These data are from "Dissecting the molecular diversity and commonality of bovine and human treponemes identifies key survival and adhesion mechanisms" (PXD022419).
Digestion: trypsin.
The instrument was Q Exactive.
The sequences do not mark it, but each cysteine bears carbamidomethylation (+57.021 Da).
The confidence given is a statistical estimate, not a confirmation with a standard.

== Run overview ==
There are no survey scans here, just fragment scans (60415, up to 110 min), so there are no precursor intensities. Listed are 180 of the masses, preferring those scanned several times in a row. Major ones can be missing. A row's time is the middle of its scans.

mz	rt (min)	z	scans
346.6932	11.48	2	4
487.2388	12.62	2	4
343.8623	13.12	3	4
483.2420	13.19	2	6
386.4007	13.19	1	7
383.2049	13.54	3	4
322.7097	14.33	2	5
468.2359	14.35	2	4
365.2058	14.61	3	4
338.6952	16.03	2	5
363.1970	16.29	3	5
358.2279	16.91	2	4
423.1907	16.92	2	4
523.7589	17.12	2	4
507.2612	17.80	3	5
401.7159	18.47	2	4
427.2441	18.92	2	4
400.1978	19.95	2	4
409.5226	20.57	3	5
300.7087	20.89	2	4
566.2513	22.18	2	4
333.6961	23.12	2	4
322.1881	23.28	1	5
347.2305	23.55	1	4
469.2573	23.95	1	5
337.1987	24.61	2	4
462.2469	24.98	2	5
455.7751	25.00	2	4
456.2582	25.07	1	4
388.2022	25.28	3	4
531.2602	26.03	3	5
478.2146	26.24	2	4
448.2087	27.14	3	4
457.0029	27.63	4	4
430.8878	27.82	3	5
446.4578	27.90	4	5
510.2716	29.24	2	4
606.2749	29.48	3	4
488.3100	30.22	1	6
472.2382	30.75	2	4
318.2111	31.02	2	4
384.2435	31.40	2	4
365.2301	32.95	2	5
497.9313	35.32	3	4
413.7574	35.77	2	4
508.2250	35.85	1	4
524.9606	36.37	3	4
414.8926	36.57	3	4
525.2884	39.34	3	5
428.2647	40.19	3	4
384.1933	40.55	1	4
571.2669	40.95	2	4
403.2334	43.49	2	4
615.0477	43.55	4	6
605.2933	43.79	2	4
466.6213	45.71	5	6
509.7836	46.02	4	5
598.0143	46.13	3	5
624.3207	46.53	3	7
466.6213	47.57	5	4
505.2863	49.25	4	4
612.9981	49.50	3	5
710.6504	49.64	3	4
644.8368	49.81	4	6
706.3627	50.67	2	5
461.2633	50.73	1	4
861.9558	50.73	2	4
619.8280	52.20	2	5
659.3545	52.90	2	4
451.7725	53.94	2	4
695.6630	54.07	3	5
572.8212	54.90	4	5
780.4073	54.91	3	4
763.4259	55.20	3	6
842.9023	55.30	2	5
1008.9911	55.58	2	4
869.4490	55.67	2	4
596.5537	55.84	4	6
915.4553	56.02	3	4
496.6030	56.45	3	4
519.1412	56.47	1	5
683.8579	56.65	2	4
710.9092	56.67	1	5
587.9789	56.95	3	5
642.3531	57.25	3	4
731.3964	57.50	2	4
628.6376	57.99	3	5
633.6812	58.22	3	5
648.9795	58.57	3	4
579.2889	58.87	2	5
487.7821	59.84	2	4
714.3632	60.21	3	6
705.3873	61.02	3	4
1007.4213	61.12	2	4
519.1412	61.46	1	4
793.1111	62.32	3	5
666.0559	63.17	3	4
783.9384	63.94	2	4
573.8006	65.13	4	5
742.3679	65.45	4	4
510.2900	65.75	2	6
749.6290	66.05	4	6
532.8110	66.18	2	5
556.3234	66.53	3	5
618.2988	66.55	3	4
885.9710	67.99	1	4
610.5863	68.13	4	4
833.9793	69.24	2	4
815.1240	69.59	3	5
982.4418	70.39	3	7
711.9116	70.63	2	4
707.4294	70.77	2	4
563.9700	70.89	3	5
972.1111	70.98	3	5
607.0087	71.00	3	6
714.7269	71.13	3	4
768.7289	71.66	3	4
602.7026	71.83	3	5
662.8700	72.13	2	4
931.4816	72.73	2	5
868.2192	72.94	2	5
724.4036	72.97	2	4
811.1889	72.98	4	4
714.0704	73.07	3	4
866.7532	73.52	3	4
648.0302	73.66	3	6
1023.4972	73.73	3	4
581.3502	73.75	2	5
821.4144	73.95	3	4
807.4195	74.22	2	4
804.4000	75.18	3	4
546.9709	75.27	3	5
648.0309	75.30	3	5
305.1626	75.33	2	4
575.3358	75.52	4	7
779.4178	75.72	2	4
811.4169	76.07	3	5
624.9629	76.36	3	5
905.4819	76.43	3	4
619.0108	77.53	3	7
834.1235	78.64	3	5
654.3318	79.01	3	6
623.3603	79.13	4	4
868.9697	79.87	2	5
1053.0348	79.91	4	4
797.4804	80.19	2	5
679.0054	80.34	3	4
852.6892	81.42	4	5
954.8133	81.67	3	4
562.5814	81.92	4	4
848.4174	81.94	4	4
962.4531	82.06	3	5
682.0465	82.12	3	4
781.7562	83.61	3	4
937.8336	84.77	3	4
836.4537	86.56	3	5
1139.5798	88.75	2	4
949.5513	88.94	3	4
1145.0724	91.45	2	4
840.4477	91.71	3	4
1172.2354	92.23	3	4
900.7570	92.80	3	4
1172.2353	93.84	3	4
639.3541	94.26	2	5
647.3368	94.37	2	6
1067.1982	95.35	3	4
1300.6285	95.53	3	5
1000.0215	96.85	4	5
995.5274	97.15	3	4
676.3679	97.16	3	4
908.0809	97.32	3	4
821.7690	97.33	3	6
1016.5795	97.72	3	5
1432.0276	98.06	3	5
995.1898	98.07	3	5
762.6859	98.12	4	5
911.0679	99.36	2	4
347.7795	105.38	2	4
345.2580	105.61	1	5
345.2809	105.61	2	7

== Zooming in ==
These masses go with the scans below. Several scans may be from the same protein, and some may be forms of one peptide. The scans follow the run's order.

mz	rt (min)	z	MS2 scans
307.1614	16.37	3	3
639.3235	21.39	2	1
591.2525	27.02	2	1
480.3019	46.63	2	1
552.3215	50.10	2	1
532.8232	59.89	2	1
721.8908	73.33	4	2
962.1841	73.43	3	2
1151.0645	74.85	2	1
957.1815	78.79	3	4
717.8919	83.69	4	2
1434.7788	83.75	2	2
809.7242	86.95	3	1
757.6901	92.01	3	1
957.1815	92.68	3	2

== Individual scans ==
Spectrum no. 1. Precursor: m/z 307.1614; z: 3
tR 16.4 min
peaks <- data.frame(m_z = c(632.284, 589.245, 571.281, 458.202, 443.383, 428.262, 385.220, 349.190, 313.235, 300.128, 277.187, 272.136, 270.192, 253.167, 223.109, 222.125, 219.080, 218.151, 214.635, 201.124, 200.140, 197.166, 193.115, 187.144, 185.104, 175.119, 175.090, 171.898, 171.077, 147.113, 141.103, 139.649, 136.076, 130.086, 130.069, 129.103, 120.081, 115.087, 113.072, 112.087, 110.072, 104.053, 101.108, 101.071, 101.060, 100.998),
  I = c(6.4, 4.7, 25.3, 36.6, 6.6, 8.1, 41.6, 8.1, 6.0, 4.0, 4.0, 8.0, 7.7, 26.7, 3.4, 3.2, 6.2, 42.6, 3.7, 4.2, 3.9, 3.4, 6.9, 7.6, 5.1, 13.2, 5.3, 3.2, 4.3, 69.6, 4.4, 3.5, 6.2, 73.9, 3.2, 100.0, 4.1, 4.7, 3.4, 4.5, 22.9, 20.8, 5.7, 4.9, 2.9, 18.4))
Interpretation: IRDADMAK
How sure: 0.99
Protein: Flagellin (flaB, A0A0B7GSK7, Treponema phagedenis)
Peak identities: 101.108 -> imm. K, 104.053 -> imm. M, 112.087 -> imm. R-17, 129.103 -> y1-18, 130.086 -> y1-17, 147.113 -> y1, 193.115 -> b3^2, 200.140 -> y2-18, 201.124 -> y2-17, 218.151 -> y2, 253.167 -> b2-17, 270.192 -> b2, 272.136 -> internal RD, 349.190 -> y3, 385.220 -> b3, 458.202 -> internal RDAD, 571.281 -> b5

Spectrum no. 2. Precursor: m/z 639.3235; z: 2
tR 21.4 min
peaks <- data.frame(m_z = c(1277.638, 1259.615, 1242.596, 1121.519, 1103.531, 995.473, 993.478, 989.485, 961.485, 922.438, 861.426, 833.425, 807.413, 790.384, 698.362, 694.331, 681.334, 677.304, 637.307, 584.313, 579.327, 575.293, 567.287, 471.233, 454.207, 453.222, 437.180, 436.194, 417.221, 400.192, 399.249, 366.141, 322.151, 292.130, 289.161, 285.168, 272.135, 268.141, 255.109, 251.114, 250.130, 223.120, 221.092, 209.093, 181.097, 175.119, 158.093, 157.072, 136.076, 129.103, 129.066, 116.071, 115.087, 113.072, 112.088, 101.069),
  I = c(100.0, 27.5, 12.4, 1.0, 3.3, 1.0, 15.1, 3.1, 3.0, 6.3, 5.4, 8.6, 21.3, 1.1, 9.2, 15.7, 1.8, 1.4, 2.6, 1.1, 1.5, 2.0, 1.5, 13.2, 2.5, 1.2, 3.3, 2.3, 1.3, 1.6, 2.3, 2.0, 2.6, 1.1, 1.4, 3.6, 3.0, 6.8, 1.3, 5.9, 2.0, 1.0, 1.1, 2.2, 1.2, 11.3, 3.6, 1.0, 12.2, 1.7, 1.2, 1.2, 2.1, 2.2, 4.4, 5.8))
Interpretation: QRADLGGYQNR
How sure: 0.99
Protein: Flagellin (flaB, A0A0B7GSK7, Treponema phagedenis)
Peak identities: 101.069 -> a1, 112.088 -> imm. R-17, 136.076 -> imm. Y, 158.093 -> y1-17, 175.119 -> y1, 221.092 -> internal GY, 268.141 -> b2-17, 272.135 -> y2-17, 285.168 -> b2, 289.161 -> y2, 292.130 -> internal YQ, 400.192 -> y3-17, 417.221 -> y3, 453.222 -> b4-18, 454.207 -> b4-17, 471.233 -> b4, 567.287 -> b5-17, 575.293 -> y10^2, 584.313 -> b5, 637.307 -> y5, 677.304 -> y6-17, 681.334 -> b7-17, 694.331 -> y6, 698.362 -> b7, 790.384 -> y7-17, 807.413 -> y7, 833.425 -> a8, 861.426 -> b8, 922.438 -> y8, 961.485 -> a9, 989.485 -> b9, 993.478 -> y9, 1103.531 -> b10, 1277.638 -> precursor

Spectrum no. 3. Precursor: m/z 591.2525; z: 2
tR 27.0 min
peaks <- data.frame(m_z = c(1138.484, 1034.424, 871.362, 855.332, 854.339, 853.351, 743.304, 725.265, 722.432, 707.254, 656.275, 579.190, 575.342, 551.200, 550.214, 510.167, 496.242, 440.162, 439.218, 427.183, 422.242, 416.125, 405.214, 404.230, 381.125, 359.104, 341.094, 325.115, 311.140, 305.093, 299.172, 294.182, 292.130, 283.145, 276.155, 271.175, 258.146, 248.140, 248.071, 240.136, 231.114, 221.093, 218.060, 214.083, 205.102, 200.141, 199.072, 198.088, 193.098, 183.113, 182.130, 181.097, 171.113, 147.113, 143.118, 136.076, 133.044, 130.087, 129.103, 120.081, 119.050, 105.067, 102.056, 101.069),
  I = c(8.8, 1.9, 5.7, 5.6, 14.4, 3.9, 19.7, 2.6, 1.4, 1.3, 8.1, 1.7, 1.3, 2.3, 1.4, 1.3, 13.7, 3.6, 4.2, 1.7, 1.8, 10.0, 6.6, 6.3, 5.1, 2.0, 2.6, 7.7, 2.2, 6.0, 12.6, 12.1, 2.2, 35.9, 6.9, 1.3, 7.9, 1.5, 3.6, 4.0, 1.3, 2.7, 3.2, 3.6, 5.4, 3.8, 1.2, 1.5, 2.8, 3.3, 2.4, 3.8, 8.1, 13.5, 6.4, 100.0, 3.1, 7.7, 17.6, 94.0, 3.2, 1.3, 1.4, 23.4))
Interpretation: FYQSCGYEK
How sure: 0.99
Protein: Acetyltransferase, GNAT family (TPHV1_250004, A0A0B7GYF5, Treponema phagedenis)
Peak identities: 102.056 -> imm. E, 120.081 -> imm. F, 129.103 -> y1-18, 130.087 -> y1-17, 133.044 -> imm. C(cam), 136.076 -> imm. Y, 147.113 -> y1, 193.098 -> internal GY-28, 218.060 -> internal CG, 221.093 -> internal GY, 248.071 -> internal SC, 258.146 -> y2-18, 276.155 -> y2, 283.145 -> a2, 292.130 -> internal YQ, 305.093 -> internal SCG, 311.140 -> b2, 381.125 -> internal CGY, 427.183 -> y7-18^2, 439.218 -> y3, 496.242 -> y4, 510.167 -> internal CGYE, 656.275 -> y5, 725.265 -> b6-18, 743.304 -> y6, 853.351 -> y7-18, 854.339 -> y7-17, 871.362 -> y7, 1034.424 -> y8

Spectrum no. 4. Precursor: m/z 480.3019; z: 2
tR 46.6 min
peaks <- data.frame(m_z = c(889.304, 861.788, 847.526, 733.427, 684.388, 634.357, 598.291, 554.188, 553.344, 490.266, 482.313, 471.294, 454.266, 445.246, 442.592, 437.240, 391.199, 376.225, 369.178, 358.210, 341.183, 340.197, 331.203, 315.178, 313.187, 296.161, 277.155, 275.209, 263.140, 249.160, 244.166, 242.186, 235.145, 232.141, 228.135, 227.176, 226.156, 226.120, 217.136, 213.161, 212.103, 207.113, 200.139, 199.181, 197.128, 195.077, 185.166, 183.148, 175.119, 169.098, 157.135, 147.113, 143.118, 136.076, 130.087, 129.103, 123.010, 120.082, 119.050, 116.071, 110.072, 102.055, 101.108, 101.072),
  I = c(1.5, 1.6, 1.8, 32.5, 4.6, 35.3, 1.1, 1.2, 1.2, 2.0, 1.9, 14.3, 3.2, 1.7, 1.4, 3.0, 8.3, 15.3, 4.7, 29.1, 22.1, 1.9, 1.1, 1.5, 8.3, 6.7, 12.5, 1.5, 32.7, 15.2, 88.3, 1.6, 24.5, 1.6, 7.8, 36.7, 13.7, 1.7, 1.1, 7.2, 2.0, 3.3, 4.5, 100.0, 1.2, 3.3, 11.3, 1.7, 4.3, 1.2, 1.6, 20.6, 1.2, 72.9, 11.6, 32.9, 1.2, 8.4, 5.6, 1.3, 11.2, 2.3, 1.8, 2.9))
Interpretation: LLVYLNPK
How sure: 0.99
Protein: Motility protein A (motA, Q56331, Treponema phagedenis)
Peak identities: 101.108 -> imm. K, 129.103 -> y1-18, 130.087 -> y1-17, 136.076 -> imm. Y, 147.113 -> y1, 185.166 -> internal LV-28, 199.181 -> a2, 200.139 -> internal LN-28, 212.103 -> internal NP, 213.161 -> internal LV, 226.156 -> y2-18, 227.176 -> b2, 228.135 -> internal LN, 235.145 -> internal VY-28, 244.166 -> y2, 249.160 -> internal YL-28, 263.140 -> internal VY, 277.155 -> internal YL, 340.197 -> y3-18, 341.183 -> y3-17, 358.210 -> y3, 376.225 -> internal LVY, 391.199 -> internal YLN, 454.266 -> y4-17, 471.294 -> y4, 490.266 -> internal VYLN, 634.357 -> y5, 733.427 -> y6

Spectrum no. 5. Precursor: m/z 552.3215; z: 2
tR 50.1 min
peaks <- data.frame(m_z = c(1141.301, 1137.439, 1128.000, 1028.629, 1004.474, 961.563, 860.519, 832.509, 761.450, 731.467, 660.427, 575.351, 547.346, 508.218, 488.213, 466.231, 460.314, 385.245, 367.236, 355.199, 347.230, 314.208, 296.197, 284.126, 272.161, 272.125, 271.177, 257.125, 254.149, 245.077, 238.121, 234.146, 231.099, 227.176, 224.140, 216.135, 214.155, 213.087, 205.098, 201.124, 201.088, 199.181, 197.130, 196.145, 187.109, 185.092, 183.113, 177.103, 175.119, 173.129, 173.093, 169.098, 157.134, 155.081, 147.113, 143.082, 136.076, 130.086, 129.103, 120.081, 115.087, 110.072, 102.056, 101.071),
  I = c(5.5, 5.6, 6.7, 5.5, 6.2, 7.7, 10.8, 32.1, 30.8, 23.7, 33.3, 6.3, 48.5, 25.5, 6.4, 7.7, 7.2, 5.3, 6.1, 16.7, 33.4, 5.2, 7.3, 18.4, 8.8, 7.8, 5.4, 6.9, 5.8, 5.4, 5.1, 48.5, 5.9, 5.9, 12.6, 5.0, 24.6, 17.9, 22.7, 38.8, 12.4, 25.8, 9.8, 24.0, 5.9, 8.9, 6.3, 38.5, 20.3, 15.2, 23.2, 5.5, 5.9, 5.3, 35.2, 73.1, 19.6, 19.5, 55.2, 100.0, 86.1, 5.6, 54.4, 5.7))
Interpretation: AAETALSLLSK
How sure: 0.99
Protein: CinA family protein (FUT82_12760, A0AAE6IUV8, Treponema phagedenis)
Peak identities: 102.056 -> imm. E, 115.087 -> a2, 129.103 -> y1-18, 130.086 -> y1-17, 143.082 -> b2, 147.113 -> y1, 216.135 -> y2-18, 234.146 -> y2, 254.149 -> internal ALS-18, 272.125 -> b3, 272.161 -> internal ALS, 296.197 -> internal LSL-18, 314.208 -> internal LSL, 347.230 -> y3, 385.245 -> internal ALSL, 460.314 -> y4, 547.346 -> y5, 660.427 -> y6, 731.467 -> y7, 832.509 -> y8, 961.563 -> y9

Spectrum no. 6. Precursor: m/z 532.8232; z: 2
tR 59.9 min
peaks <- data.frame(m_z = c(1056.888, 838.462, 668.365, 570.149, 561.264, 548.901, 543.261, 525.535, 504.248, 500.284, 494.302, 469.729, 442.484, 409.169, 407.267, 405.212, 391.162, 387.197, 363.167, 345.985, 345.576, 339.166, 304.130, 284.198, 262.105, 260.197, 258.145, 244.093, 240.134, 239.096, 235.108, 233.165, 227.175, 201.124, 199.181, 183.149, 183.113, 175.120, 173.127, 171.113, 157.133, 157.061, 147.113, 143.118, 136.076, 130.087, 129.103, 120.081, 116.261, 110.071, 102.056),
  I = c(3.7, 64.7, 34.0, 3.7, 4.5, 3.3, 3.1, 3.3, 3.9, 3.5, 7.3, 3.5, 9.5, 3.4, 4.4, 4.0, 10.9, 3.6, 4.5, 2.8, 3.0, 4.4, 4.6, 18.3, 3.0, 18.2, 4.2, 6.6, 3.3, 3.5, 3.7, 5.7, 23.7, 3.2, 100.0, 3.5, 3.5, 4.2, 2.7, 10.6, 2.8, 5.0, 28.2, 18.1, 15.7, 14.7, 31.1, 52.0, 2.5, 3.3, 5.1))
Interpretation: LLGISSSFLK
How sure: 0.99
Protein: CinA family protein (FUT82_12760, A0AAE6IUV8, Treponema phagedenis)
Peak identities: 120.081 -> imm. F, 129.103 -> y1-18, 130.087 -> y1-17, 143.118 -> internal LG-28, 147.113 -> y1, 171.113 -> internal LG, 173.127 -> internal IS-28, 183.113 -> internal IS-18, 199.181 -> a2, 201.124 -> internal IS, 227.175 -> b2, 235.108 -> internal SF, 240.134 -> internal GIS-18, 244.093 -> internal SSS-18, 258.145 -> internal GIS, 260.197 -> y2, 262.105 -> internal SSS, 284.198 -> b3, 407.267 -> y3, 409.169 -> internal SSSF, 494.302 -> y4, 668.365 -> y6, 838.462 -> y8

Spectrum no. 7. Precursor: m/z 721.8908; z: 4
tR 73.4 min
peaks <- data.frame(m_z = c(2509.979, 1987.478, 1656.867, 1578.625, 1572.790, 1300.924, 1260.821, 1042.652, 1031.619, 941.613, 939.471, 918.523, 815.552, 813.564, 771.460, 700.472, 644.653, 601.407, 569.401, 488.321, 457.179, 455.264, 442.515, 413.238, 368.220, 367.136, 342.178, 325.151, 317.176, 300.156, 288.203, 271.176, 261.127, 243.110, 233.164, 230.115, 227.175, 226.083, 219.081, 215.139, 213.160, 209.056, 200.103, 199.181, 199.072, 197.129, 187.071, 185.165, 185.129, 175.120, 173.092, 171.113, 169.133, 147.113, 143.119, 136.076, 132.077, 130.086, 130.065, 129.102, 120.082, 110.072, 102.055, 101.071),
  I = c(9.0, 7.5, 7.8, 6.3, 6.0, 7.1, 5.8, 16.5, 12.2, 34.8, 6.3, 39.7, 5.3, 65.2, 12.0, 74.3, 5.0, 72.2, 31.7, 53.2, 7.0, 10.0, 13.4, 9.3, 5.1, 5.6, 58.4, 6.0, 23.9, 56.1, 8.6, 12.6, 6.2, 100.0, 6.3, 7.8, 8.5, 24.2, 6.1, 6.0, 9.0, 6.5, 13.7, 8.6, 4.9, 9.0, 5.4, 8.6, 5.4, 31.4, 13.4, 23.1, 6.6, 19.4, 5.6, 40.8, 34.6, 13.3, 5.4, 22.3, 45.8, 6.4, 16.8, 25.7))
Interpretation: NQVLAQSGTAM[Oxidation]LAQANNNTQLVLSLLR
How sure: 0.90
Protein: Flagellin (flaB, A0A0B7GSK7, Treponema phagedenis)
Peak identities: 101.071 -> imm. Q, 173.092 -> internal TA, 175.120 -> y1, 185.129 -> internal LA, 185.165 -> internal VL-28, 199.181 -> internal LL-28, 200.103 -> internal AQ, 213.160 -> internal VL, 219.081 -> internal AM[Oxidation], 226.083 -> b2-17, 227.175 -> internal LL, 230.115 -> internal TQ, 243.110 -> b2, 261.127 -> internal M[Oxidation]L, 271.176 -> y2-17, 288.203 -> y2, 325.151 -> b3-17, 342.178 -> b3, 455.264 -> b4, 488.321 -> y4, 601.407 -> y5, 700.472 -> y6, 813.564 -> y7, 941.613 -> y8, 1042.652 -> y9
Probable second peptide in the scan: LGELLFSDPVLLK, 2+, precursor 722.43. Ions: 147.113 -> y1, 171.113 -> b2, 300.156 -> b3, 413.238 -> b4, 569.401 -> y5, 771.460 -> y7, 1031.619 -> y9

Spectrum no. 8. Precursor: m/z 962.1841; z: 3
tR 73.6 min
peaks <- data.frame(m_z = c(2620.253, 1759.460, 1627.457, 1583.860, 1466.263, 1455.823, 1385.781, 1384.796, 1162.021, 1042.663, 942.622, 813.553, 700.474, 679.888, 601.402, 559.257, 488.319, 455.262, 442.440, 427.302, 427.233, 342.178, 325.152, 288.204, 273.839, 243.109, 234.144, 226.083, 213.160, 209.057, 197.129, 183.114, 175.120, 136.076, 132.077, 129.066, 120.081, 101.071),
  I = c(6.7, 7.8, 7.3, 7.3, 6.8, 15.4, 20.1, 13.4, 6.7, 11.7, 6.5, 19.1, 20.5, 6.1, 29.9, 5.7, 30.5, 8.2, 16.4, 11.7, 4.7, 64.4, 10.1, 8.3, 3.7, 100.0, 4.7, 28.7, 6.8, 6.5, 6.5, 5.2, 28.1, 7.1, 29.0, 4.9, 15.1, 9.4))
The same neutral mass as scan 7, at another charge and at about the same time. The peaks in common include scan 7's b4, y1, y2, y4, y5, y6, y7 and y9.
Interpretation: NQVLAQSGTAM[Oxidation]LAQANNNTQLVLSLLR
How sure: 0.99
Protein: Flagellin (flaB, A0A0B7GSK7, Treponema phagedenis)
Peak identities: 101.071 -> imm. Q, 175.120 -> y1, 213.160 -> internal VL, 226.083 -> b2-17, 243.109 -> b2, 288.204 -> y2, 325.152 -> b3-17, 342.178 -> b3, 455.262 -> b4, 488.319 -> y4, 601.402 -> y5, 700.474 -> y6, 813.553 -> y7, 1042.663 -> y9, 1384.796 -> y12, 1455.823 -> y13

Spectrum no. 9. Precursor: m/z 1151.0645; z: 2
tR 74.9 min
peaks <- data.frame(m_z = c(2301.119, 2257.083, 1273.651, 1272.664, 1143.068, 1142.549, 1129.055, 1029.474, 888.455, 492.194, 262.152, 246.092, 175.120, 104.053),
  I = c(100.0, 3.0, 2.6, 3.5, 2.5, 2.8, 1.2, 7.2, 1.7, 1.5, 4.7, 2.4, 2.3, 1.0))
Interpretation: MNYTVIGLDIAAENLQAAESR with a sodium ion in place of a proton (+21.982 Da); the site is not settled
How sure: 0.40
Also possible: none of these (prob. 0.60)
Protein: Flagellin (flaB, A0A0B7GSK7, Treponema phagedenis), if the peptide is right
Peak identities: 104.053 -> imm. M, 175.120 -> y1, 246.092 -> b2, 262.152 -> y2, 492.194 -> b4-18, 888.455 -> y8, 1029.474 -> b9, 1142.549 -> b10, 1272.664 -> y12, 2301.119 -> precursor

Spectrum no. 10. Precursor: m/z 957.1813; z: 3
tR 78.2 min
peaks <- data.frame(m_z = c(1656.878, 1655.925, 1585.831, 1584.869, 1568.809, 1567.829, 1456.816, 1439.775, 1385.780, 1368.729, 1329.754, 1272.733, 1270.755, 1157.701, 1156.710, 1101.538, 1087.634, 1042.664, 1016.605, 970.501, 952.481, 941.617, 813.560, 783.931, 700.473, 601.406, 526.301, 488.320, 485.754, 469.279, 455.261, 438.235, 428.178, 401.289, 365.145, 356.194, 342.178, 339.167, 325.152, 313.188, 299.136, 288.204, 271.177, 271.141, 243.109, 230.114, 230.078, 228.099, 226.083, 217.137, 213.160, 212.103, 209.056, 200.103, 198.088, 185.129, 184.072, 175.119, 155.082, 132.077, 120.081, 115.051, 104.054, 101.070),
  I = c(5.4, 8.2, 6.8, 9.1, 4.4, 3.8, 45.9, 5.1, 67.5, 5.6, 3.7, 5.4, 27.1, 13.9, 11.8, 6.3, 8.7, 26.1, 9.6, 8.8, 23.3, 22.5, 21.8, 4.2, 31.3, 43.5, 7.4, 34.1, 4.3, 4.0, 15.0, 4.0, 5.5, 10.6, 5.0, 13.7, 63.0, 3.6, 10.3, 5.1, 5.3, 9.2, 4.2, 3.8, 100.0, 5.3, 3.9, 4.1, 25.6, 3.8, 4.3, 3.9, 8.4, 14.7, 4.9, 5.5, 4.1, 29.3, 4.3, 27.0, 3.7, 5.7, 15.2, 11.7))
Against scan 8, this peptide measures about 15.01 Da lighter. Shared peaks include scan 8's b4, y1, y2, y4, y5, y6, y7 and y9.
Interpretation: NQVLAQSGTAMLAQAN[Deamidated]NNTQLVLSLLR
How sure: 0.95
Protein: Flagellin (flaB, A0A0B7GSK7, Treponema phagedenis)
Peak identities: 101.070 -> imm. Q, 104.054 -> imm. M, 175.119 -> y1, 185.129 -> internal LA, 200.103 -> internal AQ, 212.103 -> internal TQ-18, 213.160 -> internal VL, 226.083 -> b2-17, 230.078 -> internal N[Deamidated]N, 230.114 -> internal TQ, 243.109 -> b2, 271.141 -> internal AQA, 271.177 -> y2-17, 288.204 -> y2, 313.188 -> internal LAQ, 325.152 -> b3-17, 342.178 -> b3, 401.289 -> y3, 438.235 -> b4-17, 455.261 -> b4, 488.320 -> y4, 526.301 -> b5, 601.406 -> y5, 700.473 -> y6, 783.931 -> y14-18^2, 813.560 -> y7, 941.617 -> y8, 952.481 -> b10-18, 970.501 -> b10, 1042.664 -> y9, 1101.538 -> b11, 1156.710 -> y10, 1270.755 -> y11, 1385.780 -> y12, 1456.816 -> y13, 1584.869 -> y14, 1655.925 -> y15

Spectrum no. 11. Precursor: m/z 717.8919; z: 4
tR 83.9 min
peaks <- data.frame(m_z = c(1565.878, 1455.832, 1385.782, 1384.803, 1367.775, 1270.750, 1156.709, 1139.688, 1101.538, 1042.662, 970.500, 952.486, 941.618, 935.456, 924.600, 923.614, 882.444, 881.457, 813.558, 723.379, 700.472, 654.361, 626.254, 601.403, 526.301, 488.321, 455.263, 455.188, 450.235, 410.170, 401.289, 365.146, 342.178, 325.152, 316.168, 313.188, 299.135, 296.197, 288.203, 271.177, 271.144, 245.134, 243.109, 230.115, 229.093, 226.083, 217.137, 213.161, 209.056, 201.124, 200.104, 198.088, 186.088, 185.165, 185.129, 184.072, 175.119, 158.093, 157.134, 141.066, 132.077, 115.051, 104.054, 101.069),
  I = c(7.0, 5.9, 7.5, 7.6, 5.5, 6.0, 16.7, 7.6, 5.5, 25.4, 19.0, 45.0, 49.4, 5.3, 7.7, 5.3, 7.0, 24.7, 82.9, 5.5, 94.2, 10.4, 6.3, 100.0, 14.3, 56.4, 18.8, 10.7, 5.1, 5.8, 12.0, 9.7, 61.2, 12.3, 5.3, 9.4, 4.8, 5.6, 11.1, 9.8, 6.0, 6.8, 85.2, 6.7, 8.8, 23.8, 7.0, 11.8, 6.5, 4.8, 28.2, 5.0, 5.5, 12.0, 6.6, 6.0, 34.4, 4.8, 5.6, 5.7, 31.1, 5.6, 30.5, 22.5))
Compared with scan 10, this peptide measures about 0.98 Da lighter. Shared peaks include scan 10's y4, y5, y6, y7, y8, y9, y10 and y11. Moved by the same mass: scan 10's y12 to 1384.803, y13 to 1455.832.
Interpretation: NQVLAQSGTAMLAQANNNTQLVLSLLR
How sure: 0.99
Protein: Flagellin (flaB, A0A0B7GSK7, Treponema phagedenis)
Peak identities: 104.054 -> imm. M, 157.134 -> internal LA-28, 158.093 -> y1-17, 175.119 -> y1, 185.129 -> internal LA, 185.165 -> internal VL-28, 186.088 -> internal AN, 200.104 -> internal AQ, 201.124 -> internal LS, 213.161 -> internal VL, 217.137 -> internal ML-28, 226.083 -> b2-17, 229.093 -> internal NN, 230.115 -> internal TQ, 243.109 -> b2, 245.134 -> internal ML, 271.177 -> y2-17, 288.203 -> y2, 313.188 -> internal LAQ, 316.168 -> internal AML, 325.152 -> b3-17, 342.178 -> b3, 401.289 -> y3, 455.263 -> b4, 488.321 -> y4, 526.301 -> b5, 601.403 -> y5, 654.361 -> b6, 700.472 -> y6, 723.379 -> b7-18, 813.558 -> y7, 881.457 -> b9-18, 923.614 -> y8-18, 941.618 -> y8, 952.486 -> b10-18, 970.500 -> b10, 1042.662 -> y9, 1101.538 -> b11, 1139.688 -> y10-17, 1156.709 -> y10, 1270.750 -> y11, 1367.775 -> y12-17, 1384.803 -> y12, 1455.832 -> y13, 1565.878 -> y14-18

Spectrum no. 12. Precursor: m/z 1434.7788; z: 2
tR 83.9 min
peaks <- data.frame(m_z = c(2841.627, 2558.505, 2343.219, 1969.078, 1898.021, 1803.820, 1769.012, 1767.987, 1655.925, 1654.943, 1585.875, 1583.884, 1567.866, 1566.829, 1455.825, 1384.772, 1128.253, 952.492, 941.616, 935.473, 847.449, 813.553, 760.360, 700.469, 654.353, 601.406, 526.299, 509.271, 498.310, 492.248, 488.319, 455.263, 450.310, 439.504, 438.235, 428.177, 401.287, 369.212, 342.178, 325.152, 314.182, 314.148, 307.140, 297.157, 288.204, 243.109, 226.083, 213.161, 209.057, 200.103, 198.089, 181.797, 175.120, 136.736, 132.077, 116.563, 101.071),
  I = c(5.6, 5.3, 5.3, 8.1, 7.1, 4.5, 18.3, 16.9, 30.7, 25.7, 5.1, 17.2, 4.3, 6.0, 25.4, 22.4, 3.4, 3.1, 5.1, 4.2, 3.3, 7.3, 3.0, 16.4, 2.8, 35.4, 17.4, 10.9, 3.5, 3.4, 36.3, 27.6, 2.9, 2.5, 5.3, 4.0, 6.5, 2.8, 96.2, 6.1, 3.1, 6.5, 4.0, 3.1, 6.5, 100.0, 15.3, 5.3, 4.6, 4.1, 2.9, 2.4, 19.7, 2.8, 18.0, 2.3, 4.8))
Same neutral mass as scan 11, at another charge and at about the same time. The peaks in common include that scan's y3, y4, y5, y6, y7, y8, y12 and y13.
Interpretation: NQVLAQSGTAMLAQANNNTQLVLSLLR
How sure: 0.99
Protein: Flagellin (flaB, A0A0B7GSK7, Treponema phagedenis)
Peak identities: 101.071 -> imm. Q, 175.120 -> y1, 200.103 -> internal AQ, 213.161 -> internal VL, 226.083 -> b2-17, 243.109 -> b2, 288.204 -> y2, 314.148 -> internal QAN, 314.182 -> a3, 325.152 -> b3-17, 342.178 -> b3, 401.287 -> y3, 438.235 -> b4-17, 455.263 -> b4, 488.319 -> y4, 509.271 -> b5-17, 526.299 -> b5, 601.406 -> y5, 654.353 -> b6, 700.469 -> y6, 813.553 -> y7, 941.616 -> y8, 952.492 -> b10-18, 1384.772 -> y12, 1455.825 -> y13, 1566.829 -> y14-17, 1583.884 -> y14, 1654.943 -> y15, 1767.987 -> y16, 2343.219 -> y22

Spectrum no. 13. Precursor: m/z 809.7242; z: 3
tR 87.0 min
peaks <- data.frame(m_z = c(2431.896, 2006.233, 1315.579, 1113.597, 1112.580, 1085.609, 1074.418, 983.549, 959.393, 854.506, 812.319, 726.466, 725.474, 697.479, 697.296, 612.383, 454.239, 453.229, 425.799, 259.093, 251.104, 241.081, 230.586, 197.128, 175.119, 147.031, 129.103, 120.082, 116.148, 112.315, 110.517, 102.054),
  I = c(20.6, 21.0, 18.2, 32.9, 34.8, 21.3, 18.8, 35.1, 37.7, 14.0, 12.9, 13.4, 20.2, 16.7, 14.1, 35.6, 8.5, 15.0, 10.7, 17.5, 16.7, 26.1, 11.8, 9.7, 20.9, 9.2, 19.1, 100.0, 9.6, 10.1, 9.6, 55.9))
Interpretation: RTGLLALEEEIQDFDDEFMR
How sure: 0.99
Protein: Motility protein A (motA, Q56331, Treponema phagedenis)
Peak identities: 102.054 -> imm. E, 120.082 -> imm. F, 175.119 -> y1, 241.081 -> internal EE-18, 259.093 -> internal EE, 453.229 -> y3, 612.383 -> b6, 697.296 -> y5, 725.474 -> b7, 812.319 -> y6, 854.506 -> b8, 959.393 -> y7, 983.549 -> b9, 1074.418 -> y8, 1112.580 -> b10, 1315.579 -> y10

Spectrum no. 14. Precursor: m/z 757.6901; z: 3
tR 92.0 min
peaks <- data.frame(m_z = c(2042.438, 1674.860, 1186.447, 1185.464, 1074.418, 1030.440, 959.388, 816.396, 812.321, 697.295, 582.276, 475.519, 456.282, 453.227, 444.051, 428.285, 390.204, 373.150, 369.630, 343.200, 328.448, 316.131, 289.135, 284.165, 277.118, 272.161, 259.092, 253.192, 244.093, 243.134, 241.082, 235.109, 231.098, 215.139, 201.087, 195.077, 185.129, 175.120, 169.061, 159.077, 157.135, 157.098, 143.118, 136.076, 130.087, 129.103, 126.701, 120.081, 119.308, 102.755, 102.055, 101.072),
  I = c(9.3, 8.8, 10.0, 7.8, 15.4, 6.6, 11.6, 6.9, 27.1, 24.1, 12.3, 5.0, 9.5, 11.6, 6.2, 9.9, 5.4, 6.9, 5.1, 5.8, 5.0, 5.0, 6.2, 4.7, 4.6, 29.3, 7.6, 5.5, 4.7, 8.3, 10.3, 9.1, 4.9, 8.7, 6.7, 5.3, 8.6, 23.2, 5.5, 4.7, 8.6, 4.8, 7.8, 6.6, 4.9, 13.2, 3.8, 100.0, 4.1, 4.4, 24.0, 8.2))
Against scan 13, the neutral mass is about 156.10 Da lighter. The peaks in common include scan 13's y1, y3, y5, y6, y7 and y8. Shifted by that mass: scan 13's b6 to 456.282 (b5 here).
Interpretation: TGLLALEEEIQDFDDEFMR
How sure: 0.99
Protein: Motility protein A (motA, Q56331, Treponema phagedenis)
Peak identities: 101.072 -> imm. Q, 102.055 -> imm. E, 120.081 -> imm. F, 157.135 -> internal LA-28, 159.077 -> b2, 175.120 -> y1, 185.129 -> internal LA, 215.139 -> internal LE-28, 231.098 -> internal EE-28, 241.082 -> internal EE-18, 243.134 -> internal LE, 244.093 -> internal QD, 259.092 -> internal EE, 272.161 -> b3, 277.118 -> internal EF, 289.135 -> y2-17, 428.285 -> a5, 453.227 -> y3, 456.282 -> b5, 582.276 -> y4, 697.295 -> y5, 812.321 -> y6, 959.388 -> y7, 1074.418 -> y8, 1185.464 -> y9-17

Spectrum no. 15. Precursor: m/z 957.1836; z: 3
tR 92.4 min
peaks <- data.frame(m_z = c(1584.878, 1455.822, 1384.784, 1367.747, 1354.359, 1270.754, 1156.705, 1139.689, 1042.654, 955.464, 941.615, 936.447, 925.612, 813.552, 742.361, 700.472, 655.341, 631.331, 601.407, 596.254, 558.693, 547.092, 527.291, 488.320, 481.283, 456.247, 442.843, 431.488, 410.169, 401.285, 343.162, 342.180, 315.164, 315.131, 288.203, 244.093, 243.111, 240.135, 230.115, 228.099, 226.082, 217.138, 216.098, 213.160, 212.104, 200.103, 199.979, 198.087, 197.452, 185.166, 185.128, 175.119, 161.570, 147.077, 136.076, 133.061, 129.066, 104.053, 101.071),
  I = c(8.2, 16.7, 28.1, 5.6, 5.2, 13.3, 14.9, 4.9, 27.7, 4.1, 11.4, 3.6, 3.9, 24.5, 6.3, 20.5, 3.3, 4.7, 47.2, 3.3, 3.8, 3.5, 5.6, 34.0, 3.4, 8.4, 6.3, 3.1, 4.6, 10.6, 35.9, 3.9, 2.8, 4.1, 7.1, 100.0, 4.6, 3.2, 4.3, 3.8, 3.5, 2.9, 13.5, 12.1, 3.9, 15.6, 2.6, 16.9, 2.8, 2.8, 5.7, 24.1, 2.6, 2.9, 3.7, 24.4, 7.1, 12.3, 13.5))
The same precursor as scan 10, but 14 min later. A modification may sit on another residue here, which would move the fragments between the two sites. Shared peaks include that scan's y4, y5, y6, y7, y8, y9, y10 and y11.
Interpretation: N[Deamidated]QVLAQSGTAMLAQANNNTQLVLSLLR
How sure: 0.85
Also possible: NQ[Deamidated]VLAQSGTAMLAQANNNTQLVLSLLR (prob. 0.10)
Protein: Flagellin (flaB, A0A0B7GSK7, Treponema phagedenis)
Peak identities (best match): 101.071 -> imm. Q, 104.053 -> imm. M, 175.119 -> y1, 185.128 -> internal LA, 185.166 -> internal VL-28, 200.103 -> internal AQ, 212.104 -> internal TQ-18, 213.160 -> internal VL, 216.098 -> a2, 226.082 -> b2-18, 230.115 -> internal TQ, 244.093 -> b2, 288.203 -> y2, 315.164 -> a3, 343.162 -> b3, 401.285 -> y3, 456.247 -> b4, 488.320 -> y4, 527.291 -> b5, 601.407 -> y5, 655.341 -> b6, 700.472 -> y6, 742.361 -> b7, 813.552 -> y7, 941.615 -> y8, 1042.654 -> y9, 1139.689 -> y10-17, 1156.705 -> y10, 1270.754 -> y11, 1367.747 -> y12-17, 1384.784 -> y12, 1455.822 -> y13

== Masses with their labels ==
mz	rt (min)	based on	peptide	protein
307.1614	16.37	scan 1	IRDADMAK	flaB
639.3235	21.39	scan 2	QRADLGGYQNR	flaB
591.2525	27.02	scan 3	FYQSCGYEK	Acetyltransferase, GNAT family (A0A0B7GYF5)
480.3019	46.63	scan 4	LLVYLNPK	motA
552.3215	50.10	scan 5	AAETALSLLSK	CinA family protein (A0AAE6IUV8)
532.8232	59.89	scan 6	LLGISSSFLK	CinA family protein (A0AAE6IUV8)
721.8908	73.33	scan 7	NQVLAQSGTAM[Oxidation]LAQANNNTQLVLSLLR	flaB
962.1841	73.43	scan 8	NQVLAQSGTAM[Oxidation]LAQANNNTQLVLSLLR	flaB
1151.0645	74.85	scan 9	MNYTVIGLDIAAENLQAAESR with a sodium ion in place of a proton (+21.982 Da) (unlocalised) (only a guess)	flaB, if the peptide is right
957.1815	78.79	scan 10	NQVLAQSGTAMLAQAN[Deamidated]NNTQLVLSLLR	flaB
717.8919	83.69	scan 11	NQVLAQSGTAMLAQANNNTQLVLSLLR	flaB
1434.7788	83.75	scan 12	NQVLAQSGTAMLAQANNNTQLVLSLLR	flaB
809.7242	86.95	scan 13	RTGLLALEEEIQDFDDEFMR	motA
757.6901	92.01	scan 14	TGLLALEEEIQDFDDEFMR	motA
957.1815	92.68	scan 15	N[Deamidated]QVLAQSGTAMLAQANNNTQLVLSLLR (site uncertain)	flaB

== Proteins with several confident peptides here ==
- Scans 1, 2, 7, 8, 10, 11, 12 and 15: 3 peptides of Flagellin (flaB, A0A0B7GSK7, Treponema phagedenis). These scans cover residues 213-223, 245-252 and 260-286 of its 286 residues. Scan 9 may belong here too.
- Scans 4, 13 and 14: 3 peptides of Motility protein A (motA, Q56331, Treponema phagedenis). These scans cover residues 89-108 and 240-247 of its 259 residues.
- Scans 5 and 6: 2 peptides of CinA family protein (FUT82_12760, A0AAE6IUV8, Treponema phagedenis). These scans cover residues 59-68 and 152-162 of its 168 residues.